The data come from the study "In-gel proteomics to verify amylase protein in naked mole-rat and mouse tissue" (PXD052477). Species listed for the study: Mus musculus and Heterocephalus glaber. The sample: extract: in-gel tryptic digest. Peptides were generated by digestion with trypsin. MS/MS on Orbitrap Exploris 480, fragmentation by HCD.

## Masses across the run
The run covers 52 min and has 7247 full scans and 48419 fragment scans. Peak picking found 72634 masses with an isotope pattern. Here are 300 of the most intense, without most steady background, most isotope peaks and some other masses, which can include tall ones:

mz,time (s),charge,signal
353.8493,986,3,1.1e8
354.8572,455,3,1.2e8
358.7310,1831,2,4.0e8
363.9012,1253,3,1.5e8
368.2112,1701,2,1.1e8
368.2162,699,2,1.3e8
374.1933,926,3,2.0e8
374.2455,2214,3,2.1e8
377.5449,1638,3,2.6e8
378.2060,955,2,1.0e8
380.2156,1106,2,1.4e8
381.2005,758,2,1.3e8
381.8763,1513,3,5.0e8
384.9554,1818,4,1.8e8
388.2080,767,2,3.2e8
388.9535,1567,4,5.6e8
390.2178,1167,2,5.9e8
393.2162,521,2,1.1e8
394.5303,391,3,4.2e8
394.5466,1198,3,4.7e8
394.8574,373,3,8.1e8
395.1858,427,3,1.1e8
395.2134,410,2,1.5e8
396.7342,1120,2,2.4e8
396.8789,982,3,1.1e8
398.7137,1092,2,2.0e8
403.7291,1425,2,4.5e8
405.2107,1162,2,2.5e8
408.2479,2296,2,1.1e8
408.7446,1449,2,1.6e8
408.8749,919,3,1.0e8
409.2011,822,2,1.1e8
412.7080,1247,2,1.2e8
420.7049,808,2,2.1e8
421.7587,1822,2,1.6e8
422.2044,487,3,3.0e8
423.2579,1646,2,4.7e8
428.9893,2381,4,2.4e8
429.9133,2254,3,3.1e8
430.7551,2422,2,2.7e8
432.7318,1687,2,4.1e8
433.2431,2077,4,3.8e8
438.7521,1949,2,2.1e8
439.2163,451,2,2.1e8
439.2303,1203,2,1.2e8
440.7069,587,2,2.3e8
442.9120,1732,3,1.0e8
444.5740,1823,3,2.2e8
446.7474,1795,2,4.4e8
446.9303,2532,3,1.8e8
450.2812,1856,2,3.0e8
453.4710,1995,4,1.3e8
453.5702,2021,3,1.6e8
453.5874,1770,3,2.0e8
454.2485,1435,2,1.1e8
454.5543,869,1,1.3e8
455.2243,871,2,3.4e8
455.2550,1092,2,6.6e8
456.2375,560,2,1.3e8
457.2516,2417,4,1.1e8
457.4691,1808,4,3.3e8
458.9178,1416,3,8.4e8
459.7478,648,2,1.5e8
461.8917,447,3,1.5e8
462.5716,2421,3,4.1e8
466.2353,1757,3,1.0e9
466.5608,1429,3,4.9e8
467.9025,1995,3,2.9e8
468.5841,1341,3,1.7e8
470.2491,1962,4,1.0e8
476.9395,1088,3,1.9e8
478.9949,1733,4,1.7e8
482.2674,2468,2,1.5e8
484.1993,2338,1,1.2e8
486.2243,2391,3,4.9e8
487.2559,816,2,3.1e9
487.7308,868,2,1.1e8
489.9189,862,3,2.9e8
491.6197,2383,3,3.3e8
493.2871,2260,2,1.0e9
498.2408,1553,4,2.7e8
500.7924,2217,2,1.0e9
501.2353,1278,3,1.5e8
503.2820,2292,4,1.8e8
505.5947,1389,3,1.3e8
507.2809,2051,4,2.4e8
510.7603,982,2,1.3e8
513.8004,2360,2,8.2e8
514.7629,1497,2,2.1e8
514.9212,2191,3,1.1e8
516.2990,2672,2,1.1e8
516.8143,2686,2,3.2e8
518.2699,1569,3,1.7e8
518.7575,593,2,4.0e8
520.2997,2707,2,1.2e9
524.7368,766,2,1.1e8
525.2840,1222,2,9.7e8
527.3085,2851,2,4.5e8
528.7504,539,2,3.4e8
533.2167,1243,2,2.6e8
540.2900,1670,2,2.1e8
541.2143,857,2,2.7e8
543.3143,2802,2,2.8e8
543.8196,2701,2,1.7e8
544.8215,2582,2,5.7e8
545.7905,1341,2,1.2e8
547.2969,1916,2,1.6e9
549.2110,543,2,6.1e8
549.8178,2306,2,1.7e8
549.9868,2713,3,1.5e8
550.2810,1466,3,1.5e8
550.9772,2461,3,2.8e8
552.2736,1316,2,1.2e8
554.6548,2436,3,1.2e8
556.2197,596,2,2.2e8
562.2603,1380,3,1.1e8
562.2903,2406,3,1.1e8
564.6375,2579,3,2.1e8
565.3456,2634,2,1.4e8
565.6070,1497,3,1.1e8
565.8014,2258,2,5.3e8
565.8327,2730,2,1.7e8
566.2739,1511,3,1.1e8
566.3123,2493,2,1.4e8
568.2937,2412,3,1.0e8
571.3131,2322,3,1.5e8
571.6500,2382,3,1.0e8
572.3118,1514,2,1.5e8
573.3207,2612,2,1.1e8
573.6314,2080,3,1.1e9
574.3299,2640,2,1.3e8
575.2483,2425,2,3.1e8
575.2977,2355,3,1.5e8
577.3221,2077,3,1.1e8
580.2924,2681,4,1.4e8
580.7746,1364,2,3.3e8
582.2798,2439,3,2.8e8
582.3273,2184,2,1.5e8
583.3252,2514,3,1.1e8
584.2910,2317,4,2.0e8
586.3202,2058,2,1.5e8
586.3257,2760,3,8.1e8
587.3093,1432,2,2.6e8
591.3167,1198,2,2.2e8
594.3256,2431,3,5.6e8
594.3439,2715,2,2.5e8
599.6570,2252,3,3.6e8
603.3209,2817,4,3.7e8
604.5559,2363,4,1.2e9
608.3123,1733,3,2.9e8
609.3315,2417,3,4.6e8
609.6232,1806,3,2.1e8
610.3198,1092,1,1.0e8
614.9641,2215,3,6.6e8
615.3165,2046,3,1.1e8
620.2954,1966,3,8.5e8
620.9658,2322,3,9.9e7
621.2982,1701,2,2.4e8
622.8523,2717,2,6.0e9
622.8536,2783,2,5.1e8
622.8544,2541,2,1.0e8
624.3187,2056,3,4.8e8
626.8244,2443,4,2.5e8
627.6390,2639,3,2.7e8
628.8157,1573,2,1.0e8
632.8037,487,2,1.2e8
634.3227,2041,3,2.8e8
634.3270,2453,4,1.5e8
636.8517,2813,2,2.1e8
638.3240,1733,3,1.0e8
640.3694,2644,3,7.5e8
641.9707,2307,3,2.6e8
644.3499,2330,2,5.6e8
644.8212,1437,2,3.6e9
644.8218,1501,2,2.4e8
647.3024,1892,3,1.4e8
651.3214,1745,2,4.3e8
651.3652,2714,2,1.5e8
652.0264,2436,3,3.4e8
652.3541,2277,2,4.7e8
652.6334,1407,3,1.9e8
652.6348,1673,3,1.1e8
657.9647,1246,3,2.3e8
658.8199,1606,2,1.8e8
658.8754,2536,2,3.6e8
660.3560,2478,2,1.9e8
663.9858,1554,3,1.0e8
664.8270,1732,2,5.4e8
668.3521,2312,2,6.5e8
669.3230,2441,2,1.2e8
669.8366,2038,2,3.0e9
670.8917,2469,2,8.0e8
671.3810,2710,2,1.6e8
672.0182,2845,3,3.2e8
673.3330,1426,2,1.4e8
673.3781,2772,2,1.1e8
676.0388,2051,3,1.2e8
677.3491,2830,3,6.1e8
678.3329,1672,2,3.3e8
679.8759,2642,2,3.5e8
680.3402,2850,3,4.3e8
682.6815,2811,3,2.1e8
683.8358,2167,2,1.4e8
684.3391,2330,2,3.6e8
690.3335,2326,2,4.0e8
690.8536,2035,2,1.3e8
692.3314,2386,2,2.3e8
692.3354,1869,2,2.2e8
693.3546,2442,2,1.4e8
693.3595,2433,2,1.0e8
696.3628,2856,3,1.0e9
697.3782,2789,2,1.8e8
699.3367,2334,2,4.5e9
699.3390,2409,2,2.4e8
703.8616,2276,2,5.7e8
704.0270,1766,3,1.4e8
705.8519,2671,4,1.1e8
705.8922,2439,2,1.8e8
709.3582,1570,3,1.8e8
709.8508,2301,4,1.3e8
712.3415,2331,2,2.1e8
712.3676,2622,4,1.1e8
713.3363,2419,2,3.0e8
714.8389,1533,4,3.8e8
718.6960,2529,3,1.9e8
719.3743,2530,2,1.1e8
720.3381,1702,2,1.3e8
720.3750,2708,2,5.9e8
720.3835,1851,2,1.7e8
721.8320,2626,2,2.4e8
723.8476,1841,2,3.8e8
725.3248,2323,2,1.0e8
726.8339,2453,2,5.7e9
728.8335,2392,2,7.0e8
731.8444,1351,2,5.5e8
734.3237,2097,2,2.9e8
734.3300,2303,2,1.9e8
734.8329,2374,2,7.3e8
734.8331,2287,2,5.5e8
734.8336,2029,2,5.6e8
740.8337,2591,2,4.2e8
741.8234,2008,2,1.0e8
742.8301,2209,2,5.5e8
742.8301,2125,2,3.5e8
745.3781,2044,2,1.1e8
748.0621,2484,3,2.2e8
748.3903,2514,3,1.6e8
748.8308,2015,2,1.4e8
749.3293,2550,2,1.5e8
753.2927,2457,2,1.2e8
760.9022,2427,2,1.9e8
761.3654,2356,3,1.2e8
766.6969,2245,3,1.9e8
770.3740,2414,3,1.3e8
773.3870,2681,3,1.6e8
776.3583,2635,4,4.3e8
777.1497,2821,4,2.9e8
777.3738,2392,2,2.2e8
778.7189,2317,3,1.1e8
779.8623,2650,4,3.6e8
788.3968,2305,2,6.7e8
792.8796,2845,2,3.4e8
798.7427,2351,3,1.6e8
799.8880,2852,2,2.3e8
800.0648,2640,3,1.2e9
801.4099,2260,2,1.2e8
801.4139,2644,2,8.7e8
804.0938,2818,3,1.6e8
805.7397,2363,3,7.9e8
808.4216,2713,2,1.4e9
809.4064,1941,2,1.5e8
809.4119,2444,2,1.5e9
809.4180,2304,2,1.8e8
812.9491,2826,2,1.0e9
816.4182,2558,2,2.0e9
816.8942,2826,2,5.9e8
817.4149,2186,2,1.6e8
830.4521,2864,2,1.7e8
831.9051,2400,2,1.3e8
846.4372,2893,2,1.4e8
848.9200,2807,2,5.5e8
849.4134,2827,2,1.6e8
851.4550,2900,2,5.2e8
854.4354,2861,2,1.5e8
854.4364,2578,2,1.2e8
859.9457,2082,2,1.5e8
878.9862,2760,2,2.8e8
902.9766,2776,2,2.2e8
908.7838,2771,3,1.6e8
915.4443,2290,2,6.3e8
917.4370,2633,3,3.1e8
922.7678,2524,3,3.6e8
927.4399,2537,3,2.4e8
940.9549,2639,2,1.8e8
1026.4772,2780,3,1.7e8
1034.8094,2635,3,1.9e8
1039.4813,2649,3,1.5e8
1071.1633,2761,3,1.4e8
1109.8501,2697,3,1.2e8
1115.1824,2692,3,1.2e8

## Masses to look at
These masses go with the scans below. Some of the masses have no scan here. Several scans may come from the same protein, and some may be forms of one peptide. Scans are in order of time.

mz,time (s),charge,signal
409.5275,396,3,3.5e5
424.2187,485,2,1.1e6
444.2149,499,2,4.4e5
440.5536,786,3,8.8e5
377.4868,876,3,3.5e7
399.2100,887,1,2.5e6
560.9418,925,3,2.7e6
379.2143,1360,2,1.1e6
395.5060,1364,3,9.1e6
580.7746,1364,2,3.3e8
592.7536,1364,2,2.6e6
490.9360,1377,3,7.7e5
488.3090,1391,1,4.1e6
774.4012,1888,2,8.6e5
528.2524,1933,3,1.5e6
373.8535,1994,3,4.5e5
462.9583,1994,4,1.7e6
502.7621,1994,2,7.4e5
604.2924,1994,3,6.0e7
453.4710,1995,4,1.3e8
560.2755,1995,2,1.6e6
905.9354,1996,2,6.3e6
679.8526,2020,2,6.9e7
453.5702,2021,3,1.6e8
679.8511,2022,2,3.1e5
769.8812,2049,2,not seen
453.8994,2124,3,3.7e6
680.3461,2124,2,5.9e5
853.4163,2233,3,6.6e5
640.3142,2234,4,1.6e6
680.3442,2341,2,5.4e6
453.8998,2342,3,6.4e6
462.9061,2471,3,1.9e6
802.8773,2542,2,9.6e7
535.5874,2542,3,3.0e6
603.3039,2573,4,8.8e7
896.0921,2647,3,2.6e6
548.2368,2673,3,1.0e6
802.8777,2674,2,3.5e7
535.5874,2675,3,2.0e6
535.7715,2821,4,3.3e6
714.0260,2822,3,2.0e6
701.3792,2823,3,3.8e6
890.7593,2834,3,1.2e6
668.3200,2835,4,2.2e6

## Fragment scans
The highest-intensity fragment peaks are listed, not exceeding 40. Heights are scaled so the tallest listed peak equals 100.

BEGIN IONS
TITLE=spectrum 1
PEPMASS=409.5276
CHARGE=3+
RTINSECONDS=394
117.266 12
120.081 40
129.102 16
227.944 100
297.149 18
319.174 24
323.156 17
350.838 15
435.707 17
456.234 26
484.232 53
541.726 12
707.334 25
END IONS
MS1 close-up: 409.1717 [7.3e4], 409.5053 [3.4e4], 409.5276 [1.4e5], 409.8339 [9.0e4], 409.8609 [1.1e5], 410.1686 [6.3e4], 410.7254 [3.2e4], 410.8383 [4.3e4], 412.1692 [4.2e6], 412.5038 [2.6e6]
Peptide: ASTPYNHHGSR
Probability: 0.99
Runners-up: none in contention
Protein: Cleavage and polyadenylation specificity factor subunit 7 (Cpsf7, Q8BTV2, Mus musculus)
Fragment annotation:
ion	m/z
y5++	297.149
y3+	319.174
y8+++	323.156
y7++	435.707
y4+	456.234
y8++	484.232
y6+	707.334

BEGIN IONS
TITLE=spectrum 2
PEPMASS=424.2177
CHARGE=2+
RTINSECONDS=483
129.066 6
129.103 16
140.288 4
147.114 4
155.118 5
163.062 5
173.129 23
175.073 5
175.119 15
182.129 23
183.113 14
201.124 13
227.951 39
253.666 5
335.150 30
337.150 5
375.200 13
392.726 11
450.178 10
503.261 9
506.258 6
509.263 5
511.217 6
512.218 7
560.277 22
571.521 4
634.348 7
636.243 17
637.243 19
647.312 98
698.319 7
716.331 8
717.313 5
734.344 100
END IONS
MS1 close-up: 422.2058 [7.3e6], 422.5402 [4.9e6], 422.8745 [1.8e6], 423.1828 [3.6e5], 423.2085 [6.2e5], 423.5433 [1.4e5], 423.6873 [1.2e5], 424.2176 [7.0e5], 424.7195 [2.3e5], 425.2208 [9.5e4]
Peptide: LSSGQAER
Probability: 0.99
Runners-up: none in contention
Protein: G protein-regulated inducer of neurite outgrowth 1 (Gprin1, Q3UNH4, Mus musculus)
Fragment annotation:
ion	m/z
a2+	173.129
int SS	175.073
y1+	175.119
b2-H2O+	183.113
b2+	201.124
y3+	375.200
y4+	503.261
y5+	560.277
y6+	647.312
y7-H2O+	716.331
y7-NH3+	717.313
y7+	734.344

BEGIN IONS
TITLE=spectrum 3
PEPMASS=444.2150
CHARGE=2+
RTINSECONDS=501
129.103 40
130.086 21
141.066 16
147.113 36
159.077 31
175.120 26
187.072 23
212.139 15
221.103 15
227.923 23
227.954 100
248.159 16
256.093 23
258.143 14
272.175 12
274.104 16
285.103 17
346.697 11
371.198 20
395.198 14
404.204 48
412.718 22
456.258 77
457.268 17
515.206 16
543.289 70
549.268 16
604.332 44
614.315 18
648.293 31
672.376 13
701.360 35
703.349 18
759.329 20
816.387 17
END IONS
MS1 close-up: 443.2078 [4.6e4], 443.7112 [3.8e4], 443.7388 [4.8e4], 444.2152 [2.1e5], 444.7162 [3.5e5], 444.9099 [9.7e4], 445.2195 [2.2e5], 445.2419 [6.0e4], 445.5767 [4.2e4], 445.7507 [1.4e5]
Peptide: ADSASPSPR
Probability: 0.99
Runners-up: none in contention
Protein: G protein-regulated inducer of neurite outgrowth 1 (Gprin1, Q3UNH4, Mus musculus)
Fragment annotation:
ion	m/z
a2+	159.077
y1+	175.120
b2+	187.072
b3-H2O+	256.093
y2+	272.175
b3+	274.104
y4+	456.258
y5+	543.289
y7+	701.360
y8+	816.387

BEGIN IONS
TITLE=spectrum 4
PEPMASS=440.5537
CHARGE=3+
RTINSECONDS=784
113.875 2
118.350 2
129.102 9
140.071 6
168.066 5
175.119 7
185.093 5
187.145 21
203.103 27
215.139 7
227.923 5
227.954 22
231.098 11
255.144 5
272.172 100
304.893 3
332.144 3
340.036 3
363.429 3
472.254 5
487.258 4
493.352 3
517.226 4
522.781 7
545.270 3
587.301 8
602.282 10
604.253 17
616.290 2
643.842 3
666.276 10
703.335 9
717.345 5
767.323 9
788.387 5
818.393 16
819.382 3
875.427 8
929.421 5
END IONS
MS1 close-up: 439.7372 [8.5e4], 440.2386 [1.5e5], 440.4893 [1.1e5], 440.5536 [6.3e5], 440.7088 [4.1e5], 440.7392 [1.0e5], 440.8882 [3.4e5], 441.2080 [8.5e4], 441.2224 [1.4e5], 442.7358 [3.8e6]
Peptide: TETLSSGKEDPR
Probability: 0.99
Runners-up: none in contention
Protein: G protein-regulated inducer of neurite outgrowth 1 (Gprin1, Q3UNH4, Mus musculus)
Fragment annotation:
ion	m/z
y1+	175.119
int TL-CO	187.145
a2+	203.103
int TL	215.139
b2+	231.098
y2-NH3+	255.144
y2+	272.172
b3+	332.144
y10++	545.270
y7+	788.387
y8+	875.427

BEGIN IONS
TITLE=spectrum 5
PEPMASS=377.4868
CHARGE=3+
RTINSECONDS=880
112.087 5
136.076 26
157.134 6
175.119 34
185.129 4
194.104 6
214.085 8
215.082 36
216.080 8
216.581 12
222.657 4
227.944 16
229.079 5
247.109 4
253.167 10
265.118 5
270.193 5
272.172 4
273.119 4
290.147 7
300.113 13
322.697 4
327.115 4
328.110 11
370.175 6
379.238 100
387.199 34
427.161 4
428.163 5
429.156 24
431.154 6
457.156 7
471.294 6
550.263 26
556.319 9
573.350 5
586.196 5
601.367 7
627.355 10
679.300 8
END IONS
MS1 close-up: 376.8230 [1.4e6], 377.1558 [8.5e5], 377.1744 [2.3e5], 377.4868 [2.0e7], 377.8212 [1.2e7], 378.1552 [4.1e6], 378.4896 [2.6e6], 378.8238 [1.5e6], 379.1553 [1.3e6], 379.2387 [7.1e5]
Peptide: no reliable match

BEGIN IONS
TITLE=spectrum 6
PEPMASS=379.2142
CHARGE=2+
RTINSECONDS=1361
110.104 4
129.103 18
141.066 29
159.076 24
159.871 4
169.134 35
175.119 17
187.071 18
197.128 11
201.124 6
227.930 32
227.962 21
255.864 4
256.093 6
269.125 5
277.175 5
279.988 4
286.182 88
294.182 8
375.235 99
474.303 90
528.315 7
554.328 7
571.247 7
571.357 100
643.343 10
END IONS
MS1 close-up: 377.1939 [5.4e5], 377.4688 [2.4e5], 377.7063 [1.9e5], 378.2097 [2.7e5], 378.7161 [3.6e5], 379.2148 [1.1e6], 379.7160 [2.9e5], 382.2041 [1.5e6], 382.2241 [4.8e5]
Peptide: ADPVSLR
Probability: 0.95
Runners-up: none in contention
Protein: G protein-regulated inducer of neurite outgrowth 1 (Gprin1, Q3UNH4, Mus musculus)
Fragment annotation:
ion	m/z
a2+	159.076
int PV-CO	169.134
y1+	175.119
b2+	187.071
int PV	197.128
int SL	201.124
y5-H2O++	277.175
y5++	286.182
y3+	375.235
y4+	474.303
y5-NH3+	554.328
y5+	571.357

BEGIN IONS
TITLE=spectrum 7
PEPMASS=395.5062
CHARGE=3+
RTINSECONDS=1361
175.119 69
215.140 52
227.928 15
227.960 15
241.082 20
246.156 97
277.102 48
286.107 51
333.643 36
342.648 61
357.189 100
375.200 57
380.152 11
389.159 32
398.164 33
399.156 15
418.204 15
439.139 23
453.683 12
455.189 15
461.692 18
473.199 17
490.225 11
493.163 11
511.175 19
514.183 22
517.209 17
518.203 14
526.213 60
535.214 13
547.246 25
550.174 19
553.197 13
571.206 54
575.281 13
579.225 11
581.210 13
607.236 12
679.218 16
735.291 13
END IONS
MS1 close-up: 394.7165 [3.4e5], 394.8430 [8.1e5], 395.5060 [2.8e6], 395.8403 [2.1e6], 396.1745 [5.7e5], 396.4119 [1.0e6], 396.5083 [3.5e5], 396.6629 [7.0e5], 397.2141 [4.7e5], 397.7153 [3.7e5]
Peptide: IEEELGDEAR, carrying an aluminium ion in place of three protons (+23.958 Da) at an undetermined site
Probability: 0.90
Runners-up: none in contention
Protein: Gamma-enolase (Eno2, P17183, Mus musculus)
Fragment annotation:
ion	m/z
y1+	175.119
a2+	215.140
y2+	246.156
y5-H2O++	277.102
y5++	286.107
y6-H2O++	333.643
y6++	342.648
y3-H2O+	357.189
y3+	375.200
y7-H2O++	398.164
int ELGD(al)	439.139
y4+	514.183
y5-H2O+	553.197
y5+	571.206

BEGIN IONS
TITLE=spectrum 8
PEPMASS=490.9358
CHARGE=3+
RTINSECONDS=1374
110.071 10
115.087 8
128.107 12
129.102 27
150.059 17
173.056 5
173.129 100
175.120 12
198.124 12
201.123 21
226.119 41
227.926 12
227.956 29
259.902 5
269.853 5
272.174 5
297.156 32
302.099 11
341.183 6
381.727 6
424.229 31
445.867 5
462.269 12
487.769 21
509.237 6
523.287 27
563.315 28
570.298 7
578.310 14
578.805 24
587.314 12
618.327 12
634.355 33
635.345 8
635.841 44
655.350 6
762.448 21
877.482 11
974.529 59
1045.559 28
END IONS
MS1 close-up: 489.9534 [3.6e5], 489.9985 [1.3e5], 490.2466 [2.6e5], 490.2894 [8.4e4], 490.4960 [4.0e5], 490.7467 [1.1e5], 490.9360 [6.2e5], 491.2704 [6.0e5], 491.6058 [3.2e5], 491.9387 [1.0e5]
Peptide: TVPQAPDKATSSLR
Probability: 0.99
Runners-up: none in contention
Protein: G protein-regulated inducer of neurite outgrowth 1 (Gprin1, Q3UNH4, Mus musculus)
Fragment annotation:
ion	m/z
a2+	173.129
y1+	175.120
int PQ-CO	198.124
b2+	201.123
int PQ	226.119
int PQA	297.156
int PDK	341.183
y7++	381.727
y12+++	424.229
y4+	462.269
y9++	487.769
int PQAPD	509.237
y10++	523.287
y5+	563.315
y11-H2O++	578.310
y11-NH3++	578.805
y11++	587.314
y6+	634.355
y12++	635.841
y7+	762.448
y8+	877.482
y9+	974.529
y10+	1045.559

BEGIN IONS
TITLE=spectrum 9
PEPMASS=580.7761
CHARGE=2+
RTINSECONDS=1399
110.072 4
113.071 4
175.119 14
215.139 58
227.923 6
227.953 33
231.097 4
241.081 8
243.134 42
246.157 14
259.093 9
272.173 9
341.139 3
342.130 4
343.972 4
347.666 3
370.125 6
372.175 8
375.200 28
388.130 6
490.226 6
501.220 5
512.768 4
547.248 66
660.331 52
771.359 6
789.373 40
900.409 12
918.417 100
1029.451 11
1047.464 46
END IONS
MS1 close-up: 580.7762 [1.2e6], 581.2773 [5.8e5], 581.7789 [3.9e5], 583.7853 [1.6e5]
Against scan 7, this peptide measures about 23.96 Da lighter. Recurring here: that scan's y1+, y2+ and y3+. Moved by the same mass: scan 7's y4+ to 490.226, y5+ to 547.248.
Peptide: IEEELGDEAR
Probability: 0.99
Runners-up: none in contention
Protein: Gamma-enolase (Eno2, P17183, Mus musculus)
Fragment annotation:
ion	m/z
y1+	175.119
a2+	215.139
int EE-CO	231.097
int EE-H2O	241.081
b2+	243.134
y2+	246.157
int EE	259.093
b3+	372.175
y3+	375.200
y4+	490.226
b4+	501.220
y5+	547.248
y6+	660.331
y7-H2O+	771.359
y7+	789.373
y8-H2O+	900.409
y8+	918.417
y9-H2O+	1029.451
y9+	1047.464

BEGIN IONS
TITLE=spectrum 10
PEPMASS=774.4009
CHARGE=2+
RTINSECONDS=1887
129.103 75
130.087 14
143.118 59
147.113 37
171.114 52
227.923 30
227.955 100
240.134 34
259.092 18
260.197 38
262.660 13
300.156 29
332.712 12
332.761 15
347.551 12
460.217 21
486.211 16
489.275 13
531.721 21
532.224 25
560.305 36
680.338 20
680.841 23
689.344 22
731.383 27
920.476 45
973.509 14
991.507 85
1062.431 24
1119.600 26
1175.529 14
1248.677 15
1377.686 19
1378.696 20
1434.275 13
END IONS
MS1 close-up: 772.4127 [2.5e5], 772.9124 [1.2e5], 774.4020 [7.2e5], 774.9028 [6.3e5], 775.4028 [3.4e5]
Peptide: AVEEKAC(cam)NC(cam)LLLK
Probability: 0.99
Runners-up: none in contention
Protein: Gamma-enolase (Eno2, P17183, Mus musculus)
Fragment annotation:
ion	m/z
y1-H2O+	129.103
y1-NH3+	130.087
a2+	143.118
y1+	147.113
b2+	171.114
int EE	259.092
y2+	260.197
b3+	300.156
b9++	531.721
b9++ isotope	532.224
y9++	560.305
y11-H2O++	680.338
y11-NH3++	680.841
y11++	689.344
y7+	920.476
y8+	991.507
b9+	1062.431
y9+	1119.600
b10+	1175.529
y11+	1377.686
y11+ isotope	1378.696

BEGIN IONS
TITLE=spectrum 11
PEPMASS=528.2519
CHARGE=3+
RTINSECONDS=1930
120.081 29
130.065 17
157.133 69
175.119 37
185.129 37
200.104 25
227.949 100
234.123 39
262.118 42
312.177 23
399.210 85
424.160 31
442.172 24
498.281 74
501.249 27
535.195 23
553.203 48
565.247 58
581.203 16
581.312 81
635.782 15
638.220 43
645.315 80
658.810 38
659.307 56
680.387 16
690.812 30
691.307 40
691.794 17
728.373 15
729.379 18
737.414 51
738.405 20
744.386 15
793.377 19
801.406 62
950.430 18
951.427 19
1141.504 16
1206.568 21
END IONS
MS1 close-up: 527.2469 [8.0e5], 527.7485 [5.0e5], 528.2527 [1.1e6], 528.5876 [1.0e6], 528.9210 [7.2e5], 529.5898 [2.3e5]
Peptide: LAQEN(-nh3)GWGVM(ox)VSHR
Probability: 0.70
Runners-up: none in contention
Protein: Gamma-enolase (Eno2, P17183, Mus musculus), if the peptide is right
Fragment annotation:
ion	m/z
a2+	157.133
y1+	175.119
b2+	185.129
y2+	312.177
y3+	399.210
y4+	498.281
y5-CH4SO+	581.312
y11++	635.782
y5+	645.315
y6-CH4SO+	680.387
y12-H2O++	690.812
y12-NH3++	691.307
y6+	744.386
y7+	801.406
y10+	1141.504
y11-CH4SO+	1206.568

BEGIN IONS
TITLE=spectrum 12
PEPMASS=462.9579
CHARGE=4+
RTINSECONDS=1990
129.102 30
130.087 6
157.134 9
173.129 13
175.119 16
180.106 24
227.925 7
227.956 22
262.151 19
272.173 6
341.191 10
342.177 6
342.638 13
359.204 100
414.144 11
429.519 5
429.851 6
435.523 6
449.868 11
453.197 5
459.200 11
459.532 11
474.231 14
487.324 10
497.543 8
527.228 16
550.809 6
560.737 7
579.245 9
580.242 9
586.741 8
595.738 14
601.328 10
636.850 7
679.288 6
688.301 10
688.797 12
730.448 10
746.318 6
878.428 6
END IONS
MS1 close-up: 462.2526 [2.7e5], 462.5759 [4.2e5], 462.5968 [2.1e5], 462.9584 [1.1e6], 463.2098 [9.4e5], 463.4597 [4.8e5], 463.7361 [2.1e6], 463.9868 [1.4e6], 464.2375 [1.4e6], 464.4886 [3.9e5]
Peptide: DGKYDLDFKSPADPSR, carrying a calcium ion in place of two protons (+37.947 Da) at an undetermined site
Probability: 0.40
Runners-up: none in contention
Protein: Gamma-enolase (Eno2, P17183, Mus musculus), if the peptide is right
Fragment annotation:
ion	m/z
y1+	175.119
y3++	180.106
y2+	262.151
y3-H2O+	341.191
y3-NH3+	342.177
y3+	359.204
b7-H2O++	414.144
b11+++	435.523
b12+++	459.200
b12+++ isotope	459.532
y4+	474.231
b13+++	497.543
b9++	560.737
b5+	579.245
b10-NH3++	595.738
b12-H2O++	679.288
b12++	688.301
b12++ isotope	688.797

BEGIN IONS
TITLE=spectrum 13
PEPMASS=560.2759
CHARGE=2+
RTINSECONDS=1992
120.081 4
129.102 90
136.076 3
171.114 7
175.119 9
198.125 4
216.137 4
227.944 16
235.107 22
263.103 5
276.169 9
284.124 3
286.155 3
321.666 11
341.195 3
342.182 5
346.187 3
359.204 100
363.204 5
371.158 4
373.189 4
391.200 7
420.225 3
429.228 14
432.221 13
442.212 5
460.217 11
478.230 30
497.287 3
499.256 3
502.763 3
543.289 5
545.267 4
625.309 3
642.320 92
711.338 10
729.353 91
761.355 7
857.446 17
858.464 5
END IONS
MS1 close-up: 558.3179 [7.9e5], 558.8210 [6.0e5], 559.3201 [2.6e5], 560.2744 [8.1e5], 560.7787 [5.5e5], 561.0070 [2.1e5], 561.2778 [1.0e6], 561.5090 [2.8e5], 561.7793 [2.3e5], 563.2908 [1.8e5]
Peptide: DFKSPADPSR
Probability: 0.99
Runners-up: none in contention
Protein: Gamma-enolase (Eno2, P17183, Mus musculus)
Fragment annotation:
ion	m/z
immonium F	120.081
y1+	175.119
int KS-H2O	198.125
int KS	216.137
a2+	235.107
b2+	263.103
int FK	276.169
int PAD	284.124
y6++	321.666
y3-H2O+	341.195
y3-NH3+	342.182
y3+	359.204
a3+	363.204
int SPAD	371.158
b3-H2O+	373.189
b3+	391.200
y8-H2O++	420.225
y8++	429.228
b4-H2O+	460.217
b4+	478.230
y9++	502.763
y5+	545.267
y6+	642.320
y7-H2O+	711.338
y7+	729.353
b7+	761.355
y8+	857.446

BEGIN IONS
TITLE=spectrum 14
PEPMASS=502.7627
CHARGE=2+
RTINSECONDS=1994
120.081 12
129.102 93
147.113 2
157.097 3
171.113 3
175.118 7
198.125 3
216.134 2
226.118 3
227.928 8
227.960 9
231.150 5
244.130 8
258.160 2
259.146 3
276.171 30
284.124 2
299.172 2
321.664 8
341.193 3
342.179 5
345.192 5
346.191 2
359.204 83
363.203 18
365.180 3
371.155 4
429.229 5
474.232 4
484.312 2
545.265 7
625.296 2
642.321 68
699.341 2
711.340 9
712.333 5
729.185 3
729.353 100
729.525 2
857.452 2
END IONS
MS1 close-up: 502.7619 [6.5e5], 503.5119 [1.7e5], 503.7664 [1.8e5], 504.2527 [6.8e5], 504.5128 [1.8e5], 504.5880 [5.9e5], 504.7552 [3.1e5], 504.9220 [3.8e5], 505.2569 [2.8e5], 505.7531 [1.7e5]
Compared with scan 13, the neutral mass is about 115.03 Da lighter. The two peak together, so the shorter may have broken off the longer in the ion source. Shared peaks include scan 13's y1+, y3+, y5+, y6+, y6++, y7+, y8+ and y8++. Moved by the same mass: scan 13's b3+ to 276.171 (b2+ here), b4+ to 363.203 (b3+ here).
Peptide: FKSPADPSR
Probability: 0.99
Runners-up: none in contention
Protein: Gamma-enolase (Eno2, P17183, Mus musculus)
Fragment annotation:
ion	m/z
immonium F	120.081
y1+	175.118
int KS-H2O	198.125
int KS	216.134
b2-H2O+	258.160
b2-NH3+	259.146
b2+	276.171
int PAD	284.124
y6++	321.664
y3-H2O+	341.193
y3-NH3+	342.179
b3-H2O+	345.192
y3+	359.204
b3+	363.203
y7++	365.180
int SPAD	371.155
y8++	429.229
y4+	474.232
y5+	545.265
y6-NH3+	625.296
y6+	642.321
y7-H2O+	711.340
y7-NH3+	712.333
y7+	729.353
y8+	857.452

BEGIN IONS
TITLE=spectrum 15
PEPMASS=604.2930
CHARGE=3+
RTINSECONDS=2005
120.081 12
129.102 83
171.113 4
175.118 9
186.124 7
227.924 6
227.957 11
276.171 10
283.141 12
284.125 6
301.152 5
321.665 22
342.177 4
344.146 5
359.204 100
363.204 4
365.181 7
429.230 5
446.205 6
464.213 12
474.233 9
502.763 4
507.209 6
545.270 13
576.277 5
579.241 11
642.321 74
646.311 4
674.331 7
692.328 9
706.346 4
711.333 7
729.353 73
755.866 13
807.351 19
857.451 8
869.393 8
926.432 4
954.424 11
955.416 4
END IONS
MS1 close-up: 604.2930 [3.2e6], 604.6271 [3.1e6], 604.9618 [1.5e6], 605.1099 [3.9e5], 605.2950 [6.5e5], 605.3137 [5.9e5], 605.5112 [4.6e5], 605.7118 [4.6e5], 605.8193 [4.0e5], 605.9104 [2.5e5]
Relative to scan 13, this peptide measures about 691.32 Da heavier. The two peak together, so the shorter may have broken off the longer in the ion source. Shared peaks include scan 13's y3+, y5+, y6+, y6++, y7+, y8+, y8++ and y9++. Moved by the same mass: that scan's b2+ to 954.424 (b8+ here).
Peptide: DGKYDLDFKSPADPSR
Probability: 0.99
Runners-up: none in contention
Protein: Gamma-enolase (Eno2, P17183, Mus musculus)
Fragment annotation:
ion	m/z
immonium F	120.081
y1+	175.118
int GK	186.124
int FK	276.171
b3-H2O+	283.141
b3-NH3+	284.125
b3+	301.152
y6++	321.665
y3-NH3+	342.177
int DLD	344.146
y3+	359.204
int FKS	363.204
y7++	365.181
y8++	429.230
b4-H2O+	446.205
b4+	464.213
y4+	474.233
y9++	502.763
int YDLD	507.209
y5+	545.270
b10-H2O++	576.277
b5+	579.241
y6+	642.321
y12++	674.331
b6+	692.328
y7+	729.353
y13++	755.866
b7+	807.351
y8+	857.451
a8+	926.432
b8+	954.424

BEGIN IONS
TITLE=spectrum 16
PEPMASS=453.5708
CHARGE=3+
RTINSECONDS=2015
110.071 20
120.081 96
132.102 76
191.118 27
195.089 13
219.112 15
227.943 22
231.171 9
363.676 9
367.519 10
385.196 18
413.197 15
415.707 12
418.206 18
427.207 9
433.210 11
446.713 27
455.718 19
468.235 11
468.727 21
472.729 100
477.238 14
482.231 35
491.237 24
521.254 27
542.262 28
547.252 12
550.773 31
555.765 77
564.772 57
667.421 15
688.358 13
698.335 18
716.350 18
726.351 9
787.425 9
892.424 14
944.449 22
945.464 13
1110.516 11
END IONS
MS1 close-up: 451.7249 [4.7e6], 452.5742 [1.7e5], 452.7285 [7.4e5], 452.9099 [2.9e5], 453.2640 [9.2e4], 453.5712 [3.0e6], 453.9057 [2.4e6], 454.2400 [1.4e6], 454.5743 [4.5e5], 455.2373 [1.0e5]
Peptide: FAGHNFRNPSVL
Probability: 0.99
Runners-up: none in contention
Protein: Gamma-enolase (Eno2, P17183, Mus musculus)
Fragment annotation:
ion	m/z
immonium H	110.071
immonium F	120.081
y1+	132.102
a2+	191.118
int GH	195.089
b2+	219.112
y2+	231.171
a4+	385.196
b4+	413.197
b7++	415.707
b8++	472.729
b9++	521.254
b10-H2O++	555.765
b10++	564.772
b8+	944.449
b10-H2O+	1110.516

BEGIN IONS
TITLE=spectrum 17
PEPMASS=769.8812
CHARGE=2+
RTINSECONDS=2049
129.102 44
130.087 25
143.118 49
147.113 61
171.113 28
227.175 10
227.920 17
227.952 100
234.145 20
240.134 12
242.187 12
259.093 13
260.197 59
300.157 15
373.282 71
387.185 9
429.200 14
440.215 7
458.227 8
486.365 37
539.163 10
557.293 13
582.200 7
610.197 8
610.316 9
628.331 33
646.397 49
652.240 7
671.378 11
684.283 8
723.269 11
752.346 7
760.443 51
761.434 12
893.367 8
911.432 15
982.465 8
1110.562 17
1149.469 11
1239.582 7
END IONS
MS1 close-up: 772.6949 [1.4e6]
Relative to scan 10, the neutral mass is about 9.04 Da lighter. Recurring here: that scan's b2+, b3+, y1+ and y2+. Moved by the same mass: scan 10's y7+ to 911.432, y8+ to 982.465, y9+ to 1110.562.
Peptide: AVEEKAC(triox)NC(cam)LLLK
Probability: 0.90
Runners-up: none in contention
Protein: Gamma-enolase (Eno2, P17183, Mus musculus)
Fragment annotation:
ion	m/z
y1-H2O+	129.102
y1-NH3+	130.087
a2+	143.118
y1+	147.113
b2+	171.113
int LL	227.175
y2-H2O+	242.187
int EE	259.093
y2+	260.197
b3+	300.157
y3+	373.282
int EEK	387.185
b4+	429.200
int EEKA	458.227
y4+	486.365
int C(triox)NC(cam)L	539.163
b5+	557.293
b6-H2O+	610.316
b6+	628.331
y5+	646.397
y6+	760.443
b8+	893.367
y7+	911.432
y8+	982.465
y9+	1110.562

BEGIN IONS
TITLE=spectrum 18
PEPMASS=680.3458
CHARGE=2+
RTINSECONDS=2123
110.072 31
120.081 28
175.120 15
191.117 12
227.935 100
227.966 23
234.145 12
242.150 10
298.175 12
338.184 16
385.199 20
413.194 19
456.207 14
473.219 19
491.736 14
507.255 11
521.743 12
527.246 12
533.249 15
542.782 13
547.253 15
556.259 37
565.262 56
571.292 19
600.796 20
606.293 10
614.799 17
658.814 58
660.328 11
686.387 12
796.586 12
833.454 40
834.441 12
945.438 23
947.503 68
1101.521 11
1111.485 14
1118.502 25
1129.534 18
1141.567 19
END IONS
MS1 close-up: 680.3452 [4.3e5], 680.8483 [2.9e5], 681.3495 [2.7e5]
Against scan 16, this peptide measures about 0.99 Da heavier. The peaks in common include scan 16's b4+. Moved by the same mass, divided by the ion's charge: that scan's b8+ to 945.438, b8++ to 473.219, b9++ to 521.743, b10++ to 565.262.
Peptide: FAGHNFRN(deam)PSVL
Probability: 0.99
Runners-up: none in contention
Protein: Gamma-enolase (Eno2, P17183, Mus musculus)
Fragment annotation:
ion	m/z
immonium H	110.072
immonium F	120.081
a2+	191.117
a4+	385.199
b4+	413.194
b8++	473.219
b9++	521.743
b5+	527.246
int NFRN(deam)	533.249
y9++	542.782
b10-H2O++	556.259
b10++	565.262
y10++	571.292
b11-NH3++	606.293
b11++	614.799
y6+	686.387
y7+	833.454
b8+	945.438
y8+	947.503
a10+	1101.521
b10+	1129.534
y10+	1141.567

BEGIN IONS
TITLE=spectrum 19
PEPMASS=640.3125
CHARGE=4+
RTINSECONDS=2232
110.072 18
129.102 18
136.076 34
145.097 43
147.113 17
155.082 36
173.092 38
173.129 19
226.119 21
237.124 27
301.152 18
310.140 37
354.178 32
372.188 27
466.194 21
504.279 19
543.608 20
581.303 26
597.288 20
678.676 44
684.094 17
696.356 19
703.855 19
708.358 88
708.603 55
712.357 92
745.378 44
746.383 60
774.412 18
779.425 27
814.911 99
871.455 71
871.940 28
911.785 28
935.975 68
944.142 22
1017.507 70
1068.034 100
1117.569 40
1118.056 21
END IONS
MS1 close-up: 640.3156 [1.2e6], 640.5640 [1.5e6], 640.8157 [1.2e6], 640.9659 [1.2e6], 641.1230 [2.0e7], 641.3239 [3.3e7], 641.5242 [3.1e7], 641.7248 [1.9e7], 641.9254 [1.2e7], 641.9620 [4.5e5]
Peptide: NSVHGDGDQLVIHGEEPPFTNAPK
Probability: 0.60
Runners-up: none in contention
Protein: Tissue factor (F3, P20352, Mus musculus), if the peptide is right
Fragment annotation:
ion	m/z
immonium H	110.072
y1-H2O+	129.102
y1+	147.113
b3+	301.152
y7+	774.412
y8+	871.455

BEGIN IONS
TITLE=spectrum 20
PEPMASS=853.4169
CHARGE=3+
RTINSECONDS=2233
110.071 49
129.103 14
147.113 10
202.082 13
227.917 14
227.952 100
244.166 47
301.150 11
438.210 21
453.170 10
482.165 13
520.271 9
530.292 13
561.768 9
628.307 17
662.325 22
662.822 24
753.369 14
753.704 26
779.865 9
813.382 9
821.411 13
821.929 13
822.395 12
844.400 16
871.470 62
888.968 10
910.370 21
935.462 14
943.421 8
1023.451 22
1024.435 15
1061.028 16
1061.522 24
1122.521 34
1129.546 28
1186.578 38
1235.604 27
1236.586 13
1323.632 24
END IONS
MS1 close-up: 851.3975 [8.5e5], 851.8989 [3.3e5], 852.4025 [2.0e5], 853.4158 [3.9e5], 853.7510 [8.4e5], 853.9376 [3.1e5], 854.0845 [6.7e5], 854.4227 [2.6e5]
Peptide: NSVHGDGDQLVIHGEEPPFTNAPK
Probability: 0.99
Runners-up: none in contention
Protein: Tissue factor (F3, P20352, Mus musculus)
Fragment annotation:
ion	m/z
immonium H	110.071
y1-H2O+	129.103
y1+	147.113
b2+	202.082
y2+	244.166
b3+	301.150
b4+	438.210
int HGEE	453.170
y5+	530.292
b11++	561.768
int PPFTNA	628.307
y12++	662.325
y12++ isotope	662.822
y21+++	753.369
y21+++ isotope	753.704
b15++	779.865
b16++	844.400
y8+	871.470
y16++	888.968
b9+	910.370
b10+	1023.451
y20++	1061.028
y20++ isotope	1061.522
b11+	1122.521
y10+	1129.546
y11+	1186.578
b12+	1235.604
y12+	1323.632

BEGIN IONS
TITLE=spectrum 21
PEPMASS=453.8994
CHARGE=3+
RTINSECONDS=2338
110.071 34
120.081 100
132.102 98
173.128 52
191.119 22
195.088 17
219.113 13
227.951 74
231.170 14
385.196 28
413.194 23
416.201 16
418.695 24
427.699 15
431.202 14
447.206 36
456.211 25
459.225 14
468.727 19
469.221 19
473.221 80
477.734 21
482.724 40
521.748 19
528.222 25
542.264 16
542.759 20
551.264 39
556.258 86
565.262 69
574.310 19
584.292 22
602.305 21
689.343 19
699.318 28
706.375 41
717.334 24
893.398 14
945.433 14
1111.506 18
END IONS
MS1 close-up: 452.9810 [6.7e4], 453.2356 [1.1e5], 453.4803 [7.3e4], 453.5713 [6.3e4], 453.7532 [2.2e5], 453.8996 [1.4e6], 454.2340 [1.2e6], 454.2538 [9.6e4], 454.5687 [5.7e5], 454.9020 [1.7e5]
Same neutral mass as scan 18, at another charge, but 4 min later. A modification may sit on another residue here, which would move the fragments between the two sites. The peaks in common include scan 18's b4+, b8+, b8++, b9++ and b10++.
Peptide: FAGHN(deam)FRNPSVL
Probability: 0.95
Runners-up: none in contention
Protein: Gamma-enolase (Eno2, P17183, Mus musculus)
Fragment annotation:
ion	m/z
immonium H	110.071
immonium F	120.081
y1+	132.102
a2+	191.119
int GH	195.088
b2+	219.113
y2+	231.170
a4+	385.196
b4+	413.194
b7++	416.201
b8++	473.221
b9++	521.748
b5+	528.222
b10-H2O++	556.258
b10++	565.262
b8+	945.433
b10-H2O+	1111.506

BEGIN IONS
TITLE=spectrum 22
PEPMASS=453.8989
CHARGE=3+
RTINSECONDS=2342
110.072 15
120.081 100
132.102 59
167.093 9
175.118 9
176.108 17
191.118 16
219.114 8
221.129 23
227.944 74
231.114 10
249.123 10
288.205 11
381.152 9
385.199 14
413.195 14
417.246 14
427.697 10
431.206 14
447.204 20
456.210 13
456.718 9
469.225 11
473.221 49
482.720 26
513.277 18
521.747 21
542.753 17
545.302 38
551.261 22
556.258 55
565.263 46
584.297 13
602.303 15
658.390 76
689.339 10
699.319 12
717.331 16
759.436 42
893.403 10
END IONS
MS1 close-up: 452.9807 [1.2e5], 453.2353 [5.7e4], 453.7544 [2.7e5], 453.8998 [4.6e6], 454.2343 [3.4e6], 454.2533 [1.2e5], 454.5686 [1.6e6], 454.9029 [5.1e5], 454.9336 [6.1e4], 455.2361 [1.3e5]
The same precursor as scan 21 and at about the same time. A modification may sit on another residue here, which would move the fragments between the two sites. The peaks in common include that scan's b2+, b4+, b8++, b9++, b10++ and y1+.
Peptide: FAGHNFRN(deam)PSVL
Probability: 0.50
Runners-up: FAGHN(deam)FRNPSVL, probability 0.45
Protein: Gamma-enolase (Eno2, P17183, Mus musculus)
Fragment annotation (first sequence):
ion	m/z
immonium H	110.072
immonium F	120.081
y1+	132.102
a2+	191.118
b2+	219.114
a4+	385.199
b4+	413.195
b8++	473.221
b9++	521.747
b10-H2O++	556.258
b10++	565.263

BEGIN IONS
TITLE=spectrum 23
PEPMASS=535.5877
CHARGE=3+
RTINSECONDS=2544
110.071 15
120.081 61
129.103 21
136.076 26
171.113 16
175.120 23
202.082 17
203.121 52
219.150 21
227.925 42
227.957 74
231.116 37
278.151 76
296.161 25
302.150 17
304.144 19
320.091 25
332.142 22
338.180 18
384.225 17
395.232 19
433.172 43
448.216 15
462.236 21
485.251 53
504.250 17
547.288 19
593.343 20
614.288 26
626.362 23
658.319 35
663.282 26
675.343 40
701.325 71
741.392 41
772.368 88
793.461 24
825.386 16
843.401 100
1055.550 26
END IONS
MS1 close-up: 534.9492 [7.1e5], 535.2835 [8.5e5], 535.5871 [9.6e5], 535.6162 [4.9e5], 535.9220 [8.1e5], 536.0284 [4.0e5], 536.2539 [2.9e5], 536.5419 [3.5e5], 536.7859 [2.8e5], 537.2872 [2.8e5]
Peptide: MVIGM(ox)DVAASEFYR
Probability: 0.95
Runners-up: none in contention
Protein: Gamma-enolase (Eno2, P17183, Mus musculus)
Fragment annotation:
ion	m/z
immonium F	120.081
immonium Y	136.076
int IG	171.113
y1+	175.120
a2+	203.121
b2+	231.116
int GM(ox)D	320.091
y2+	338.180
int IGM(ox)D	433.172
y3+	485.251
y4+	614.288
b6+	663.282
y5+	701.325
y6+	772.368
y7-H2O+	825.386
y7+	843.401

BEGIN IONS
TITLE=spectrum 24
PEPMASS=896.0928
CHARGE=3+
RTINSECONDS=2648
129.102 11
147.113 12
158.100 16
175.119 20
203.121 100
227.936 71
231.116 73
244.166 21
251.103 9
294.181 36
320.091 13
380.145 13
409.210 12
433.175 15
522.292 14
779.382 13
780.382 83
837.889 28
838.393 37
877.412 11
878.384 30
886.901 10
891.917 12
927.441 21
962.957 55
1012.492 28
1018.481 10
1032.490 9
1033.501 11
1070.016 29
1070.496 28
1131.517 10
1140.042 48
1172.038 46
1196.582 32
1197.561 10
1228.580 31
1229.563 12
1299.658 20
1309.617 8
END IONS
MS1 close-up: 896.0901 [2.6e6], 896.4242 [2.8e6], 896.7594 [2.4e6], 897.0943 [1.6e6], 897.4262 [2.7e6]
Peptide: MVIGM(ox)DVAASEFYRDGKYDLDFK
Probability: 0.99
Runners-up: none in contention
Protein: Gamma-enolase (Eno2, P17183, Mus musculus)
Fragment annotation:
ion	m/z
y1-H2O+	129.102
y1+	147.113
a2+	203.121
b2+	231.116
y2+	294.181
int GM(ox)D	320.091
y3+	409.210
int IGM(ox)D	433.175
y4+	522.292
y14++	891.917
y15++	927.441
y16++	962.957
y17++	1012.492
y20-CH4SO++	1140.042
y20++	1172.038
y21-CH4SO++	1196.582
y21++	1228.580

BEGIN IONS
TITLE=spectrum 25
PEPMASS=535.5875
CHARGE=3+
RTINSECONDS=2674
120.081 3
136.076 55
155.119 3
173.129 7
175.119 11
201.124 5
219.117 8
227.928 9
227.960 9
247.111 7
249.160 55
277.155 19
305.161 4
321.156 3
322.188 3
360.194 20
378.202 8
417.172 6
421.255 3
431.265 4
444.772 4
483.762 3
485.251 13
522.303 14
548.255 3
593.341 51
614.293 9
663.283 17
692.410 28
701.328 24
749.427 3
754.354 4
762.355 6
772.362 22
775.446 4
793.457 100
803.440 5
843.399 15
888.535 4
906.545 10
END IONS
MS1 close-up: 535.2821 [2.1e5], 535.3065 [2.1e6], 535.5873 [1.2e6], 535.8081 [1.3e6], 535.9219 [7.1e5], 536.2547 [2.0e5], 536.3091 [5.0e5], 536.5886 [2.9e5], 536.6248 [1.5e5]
Same precursor as scan 23, but 2 min later. A modification may sit on another residue here, which would move the fragments between the two sites. Recurring here: scan 23's b6+, y1+, y3+, y4+, y5+, y6+ and y7+.
Peptide: M(ox)VIGMDVAASEFYR
Probability: 0.99
Runners-up: none in contention
Protein: Gamma-enolase (Eno2, P17183, Mus musculus)
Fragment annotation:
ion	m/z
immonium F	120.081
immonium Y	136.076
y1+	175.119
a2+	219.117
b2+	247.111
y2-NH3+	321.156
b3+	360.194
y3+	485.251
b5+	548.255
y4+	614.293
b6+	663.283
y5+	701.328
y6-H2O+	754.354
b7+	762.355
y6+	772.362
y7+	843.399

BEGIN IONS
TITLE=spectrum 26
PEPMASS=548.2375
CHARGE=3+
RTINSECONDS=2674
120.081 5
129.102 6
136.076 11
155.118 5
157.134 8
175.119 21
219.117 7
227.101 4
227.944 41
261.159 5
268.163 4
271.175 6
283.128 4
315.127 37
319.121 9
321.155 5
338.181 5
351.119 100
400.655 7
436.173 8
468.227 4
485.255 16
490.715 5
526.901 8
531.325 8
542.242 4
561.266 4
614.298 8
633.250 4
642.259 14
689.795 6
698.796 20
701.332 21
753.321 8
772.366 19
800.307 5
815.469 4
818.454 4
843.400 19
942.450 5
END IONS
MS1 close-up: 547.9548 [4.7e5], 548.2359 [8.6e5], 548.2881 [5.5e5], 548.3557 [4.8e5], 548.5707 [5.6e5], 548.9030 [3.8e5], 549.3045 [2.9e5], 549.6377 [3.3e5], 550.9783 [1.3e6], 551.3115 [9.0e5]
Relative to scan 23, the neutral mass is about 37.95 Da heavier. Recurring here: that scan's y1+, y2+, y3+, y4+, y5+, y6+ and y7+.
Peptide: M(ox)VIGMDVAASEFYR, carrying a calcium ion in place of two protons (+37.947 Da) at an undetermined site
Probability: 0.80
Runners-up: MVIGM(ox)DVAASEFYR + a calcium ion in place of two protons (+37.947 Da) (site open), probability 0.10
Protein: Gamma-enolase (Eno2, P17183, Mus musculus)
Fragment annotation (first sequence):
ion	m/z
immonium F	120.081
immonium Y	136.076
y1+	175.119
a2+	219.117
y2-NH3+	321.155
y2+	338.181
y3-NH3+	468.227
y3+	485.255
precursor-CH4SO+++	526.901
precursor-H2O+++	542.242
y4+	614.298
y11-H2O++	633.250
y11++	642.259
y12-H2O++	689.795
y12++	698.796
y5+	701.332
y6+	772.366
b7+	800.307
y7+	843.400
y8+	942.450

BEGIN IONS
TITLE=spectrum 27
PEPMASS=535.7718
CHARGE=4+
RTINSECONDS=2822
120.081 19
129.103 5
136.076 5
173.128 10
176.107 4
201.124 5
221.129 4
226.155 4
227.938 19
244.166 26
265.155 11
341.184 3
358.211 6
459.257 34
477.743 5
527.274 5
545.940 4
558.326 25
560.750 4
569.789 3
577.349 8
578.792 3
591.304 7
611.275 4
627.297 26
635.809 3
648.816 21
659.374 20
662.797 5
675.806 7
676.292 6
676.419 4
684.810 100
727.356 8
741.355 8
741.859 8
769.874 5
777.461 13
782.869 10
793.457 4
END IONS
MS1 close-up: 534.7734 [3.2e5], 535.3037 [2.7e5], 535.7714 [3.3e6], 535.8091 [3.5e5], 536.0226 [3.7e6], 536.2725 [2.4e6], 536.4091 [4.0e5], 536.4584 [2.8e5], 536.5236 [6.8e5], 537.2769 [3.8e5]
Peptide: FTANVGIQIVGDDLTVTNPK plus a calcium ion in place of two protons (+37.947 Da), site not determined
Probability: 0.40
Runners-up: none in contention
Protein: Gamma-enolase (Eno2, P17183, Mus musculus), if the peptide is right
Fragment annotation:
ion	m/z
immonium F	120.081
y1-H2O+	129.103
a2+	221.129
y2-H2O+	226.155
y2+	244.166
y3-NH3+	341.184
y3+	358.211
y4+	459.257
y5+	558.326
y6+	659.374

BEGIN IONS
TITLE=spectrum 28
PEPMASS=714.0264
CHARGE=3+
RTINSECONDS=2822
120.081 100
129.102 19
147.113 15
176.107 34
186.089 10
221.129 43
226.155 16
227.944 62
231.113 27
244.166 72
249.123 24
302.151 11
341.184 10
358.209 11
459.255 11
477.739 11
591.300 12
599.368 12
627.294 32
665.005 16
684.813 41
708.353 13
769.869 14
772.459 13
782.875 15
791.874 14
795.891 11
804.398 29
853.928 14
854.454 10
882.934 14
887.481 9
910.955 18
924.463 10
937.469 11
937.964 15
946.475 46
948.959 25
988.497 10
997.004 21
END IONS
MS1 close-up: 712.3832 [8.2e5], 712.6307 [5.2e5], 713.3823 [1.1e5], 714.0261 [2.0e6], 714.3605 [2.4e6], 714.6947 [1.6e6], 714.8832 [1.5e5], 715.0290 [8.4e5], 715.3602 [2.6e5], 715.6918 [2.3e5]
Peptide: FTANVGIQIVGDDLTVTNPK, carrying a calcium ion in place of two protons (+37.947 Da) at an undetermined site
Probability: 0.90
Runners-up: none in contention
Protein: Gamma-enolase (Eno2, P17183, Mus musculus)
Fragment annotation:
ion	m/z
immonium F	120.081
y1-H2O+	129.102
y1+	147.113
int AN	186.089
a2+	221.129
y2-H2O+	226.155
b2-H2O+	231.113
y2+	244.166
b2+	249.123
b3-H2O+	302.151
y3-NH3+	341.184
y3+	358.209
y4+	459.255
y19+++	665.005
precursor-NH3+++	708.353
y7+	772.459
y15-NH3++	795.891
y15++	804.398
y16++	853.928
y8+	887.481
y17++	910.955
y18-H2O++	937.469
y18-NH3++	937.964
y18++	946.475
y19-NH3++	988.497
y19++	997.004

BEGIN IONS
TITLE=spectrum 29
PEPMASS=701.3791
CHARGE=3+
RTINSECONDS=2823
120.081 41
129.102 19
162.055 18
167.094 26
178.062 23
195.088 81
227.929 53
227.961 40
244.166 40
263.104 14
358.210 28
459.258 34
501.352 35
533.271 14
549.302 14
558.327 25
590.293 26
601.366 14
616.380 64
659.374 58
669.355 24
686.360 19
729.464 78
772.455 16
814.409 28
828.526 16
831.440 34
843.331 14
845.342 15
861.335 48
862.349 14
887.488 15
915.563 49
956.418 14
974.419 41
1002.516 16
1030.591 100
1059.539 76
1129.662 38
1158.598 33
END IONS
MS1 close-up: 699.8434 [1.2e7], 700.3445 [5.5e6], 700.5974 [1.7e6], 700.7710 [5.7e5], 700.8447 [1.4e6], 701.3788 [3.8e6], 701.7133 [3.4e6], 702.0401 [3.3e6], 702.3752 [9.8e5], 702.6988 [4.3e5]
Against scan 28, this peptide measures about 37.94 Da lighter. Shared peaks include scan 28's y2+, y3+, y4+, y7+ and y8+.
Peptide: FTANVGIQIVGDDLTVTNPK
Probability: 0.99
Runners-up: none in contention
Protein: Gamma-enolase (Eno2, P17183, Mus musculus)
Fragment annotation:
ion	m/z
immonium F	120.081
y1-H2O+	129.102
y2+	244.166
y3+	358.210
y4+	459.258
b5+	533.271
y5+	558.327
b6+	590.293
y6+	659.374
b7-NH3+	686.360
y7+	772.455
b8-NH3+	814.409
b8+	831.440
y8+	887.488
y9+	1002.516
y10+	1059.539
y11+	1158.598

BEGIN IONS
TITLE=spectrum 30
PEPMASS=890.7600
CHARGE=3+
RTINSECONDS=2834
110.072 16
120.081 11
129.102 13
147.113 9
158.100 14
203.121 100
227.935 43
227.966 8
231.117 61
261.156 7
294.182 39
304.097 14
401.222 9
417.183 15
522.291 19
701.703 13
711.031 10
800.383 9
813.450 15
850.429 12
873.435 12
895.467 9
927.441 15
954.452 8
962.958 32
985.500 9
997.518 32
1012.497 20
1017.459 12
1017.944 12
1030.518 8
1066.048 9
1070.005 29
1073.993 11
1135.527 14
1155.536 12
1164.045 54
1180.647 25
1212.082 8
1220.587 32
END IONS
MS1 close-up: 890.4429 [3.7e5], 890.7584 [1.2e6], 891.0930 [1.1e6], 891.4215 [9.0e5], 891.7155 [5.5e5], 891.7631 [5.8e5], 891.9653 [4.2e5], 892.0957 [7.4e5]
Against scan 24, the neutral mass is about 16.00 Da lighter. Shared peaks include scan 24's b2+, y1+, y2+, y4+, y15++, y16++ and y17++. Shifted by that mass, divided by the ion's charge: scan 24's y20++ to 1164.045, y21++ to 1220.587.
Peptide: MVIGMDVAASEFYRDGKYDLDFK
Probability: 0.99
Runners-up: none in contention
Protein: Gamma-enolase (Eno2, P17183, Mus musculus)
Fragment annotation:
ion	m/z
immonium F	120.081
y1-H2O+	129.102
y1+	147.113
a2+	203.121
b2+	231.117
y2+	294.182
int GMD	304.097
b4+	401.222
int IGMD	417.183
y4+	522.291
y6+	800.383
y15++	927.441
y16-NH3++	954.452
y16++	962.958
y8+	985.500
y17++	1012.497
y18++	1070.005
y19++	1135.527
y20++	1164.045
y21++	1220.587

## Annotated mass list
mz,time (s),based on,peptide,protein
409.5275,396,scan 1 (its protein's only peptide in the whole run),ASTPYNHHGSR,Cpsf7 (rests on one peptide)
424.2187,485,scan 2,LSSGQAER,Gprin1
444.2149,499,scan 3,ADSASPSPR,Gprin1
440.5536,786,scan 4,TETLSSGKEDPR,Gprin1
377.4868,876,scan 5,unlabelled,-
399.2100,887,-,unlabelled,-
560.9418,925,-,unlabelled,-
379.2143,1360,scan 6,ADPVSLR,Gprin1
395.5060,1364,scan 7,"IEEELGDEAR, carrying an aluminium ion in place of three protons (+23.958 Da) at an undetermined site",Eno2
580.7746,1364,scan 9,IEEELGDEAR,Eno2
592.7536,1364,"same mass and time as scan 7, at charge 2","IEEELGDEAR plus an aluminium ion in place of three protons (+23.958 Da), site not determined",Eno2
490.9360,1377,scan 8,TVPQAPDKATSSLR,Gprin1
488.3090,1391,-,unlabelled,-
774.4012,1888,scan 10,AVEEKAC(cam)NC(cam)LLLK,Eno2
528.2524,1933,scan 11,LAQEN(-nh3)GWGVM(ox)VSHR (uncertain),"Eno2, if the peptide is right"
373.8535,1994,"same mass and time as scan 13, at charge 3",DFKSPADPSR,Eno2
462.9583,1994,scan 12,DGKYDLDFKSPADPSR with a calcium ion in place of two protons (+37.947 Da); the site is not settled (only a guess),"Eno2, if the peptide is right"
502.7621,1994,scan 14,FKSPADPSR,Eno2
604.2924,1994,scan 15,DGKYDLDFKSPADPSR,Eno2
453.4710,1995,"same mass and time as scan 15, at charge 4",DGKYDLDFKSPADPSR,Eno2
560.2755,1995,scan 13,DFKSPADPSR,Eno2
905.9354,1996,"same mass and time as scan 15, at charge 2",DGKYDLDFKSPADPSR,Eno2
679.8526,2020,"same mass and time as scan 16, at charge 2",FAGHNFRNPSVL,Eno2
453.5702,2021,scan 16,FAGHNFRNPSVL,Eno2
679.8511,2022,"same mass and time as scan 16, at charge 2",FAGHNFRNPSVL,Eno2
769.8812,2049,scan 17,AVEEKAC(triox)NC(cam)LLLK,Eno2
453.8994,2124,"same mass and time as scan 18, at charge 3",FAGHNFRN(deam)PSVL,Eno2
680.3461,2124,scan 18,FAGHNFRN(deam)PSVL,Eno2
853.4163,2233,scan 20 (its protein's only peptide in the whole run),NSVHGDGDQLVIHGEEPPFTNAPK,F3 (rests on one peptide)
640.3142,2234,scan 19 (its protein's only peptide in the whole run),NSVHGDGDQLVIHGEEPPFTNAPK (uncertain),"F3, if the peptide is right (rests on one peptide)"
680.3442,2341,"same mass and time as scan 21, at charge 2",FAGHN(deam)FRNPSVL,Eno2
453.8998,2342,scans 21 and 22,FAGHN(deam)FRNPSVL,Eno2
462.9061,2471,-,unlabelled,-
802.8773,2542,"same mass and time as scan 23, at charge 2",MVIGM(ox)DVAASEFYR,Eno2
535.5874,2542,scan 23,MVIGM(ox)DVAASEFYR,Eno2
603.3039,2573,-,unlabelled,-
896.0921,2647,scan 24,MVIGM(ox)DVAASEFYRDGKYDLDFK,Eno2
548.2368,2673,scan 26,"M(ox)VIGMDVAASEFYR and a calcium ion in place of two protons (+37.947 Da), position not fixed by the fragments (site uncertain)",Eno2
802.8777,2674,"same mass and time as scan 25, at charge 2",M(ox)VIGMDVAASEFYR,Eno2
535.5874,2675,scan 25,M(ox)VIGMDVAASEFYR,Eno2
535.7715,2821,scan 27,FTANVGIQIVGDDLTVTNPK + a calcium ion in place of two protons (+37.947 Da) (site open) (only a guess),"Eno2, if the peptide is right"
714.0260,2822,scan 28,FTANVGIQIVGDDLTVTNPK + a calcium ion in place of two protons (+37.947 Da) (site open),Eno2
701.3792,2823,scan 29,FTANVGIQIVGDDLTVTNPK,Eno2
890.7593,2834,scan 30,MVIGMDVAASEFYRDGKYDLDFK,Eno2
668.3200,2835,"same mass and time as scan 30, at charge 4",MVIGMDVAASEFYRDGKYDLDFK,Eno2

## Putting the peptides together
- Scans 2, 3, 4, 6 and 8: 5 peptides of G protein-regulated inducer of neurite outgrowth 1 (Gprin1, Q3UNH4, Mus musculus). These scans cover residues 357-363, 376-383, 389-400, 616-624 and 634-647 of its 932 residues.
- Scans 7, 9, 10, 13, 14, 15, 16, 17, 18, 21, 22, 23, 24, 25, 26, 28, 29 and 30: 9 peptides of Gamma-enolase (Eno2, P17183, Mus musculus). These scans cover residues 240-269, 307-326, 331-343 and 413-434 of its 434 residues. Scans 11, 12 and 27 may belong here too.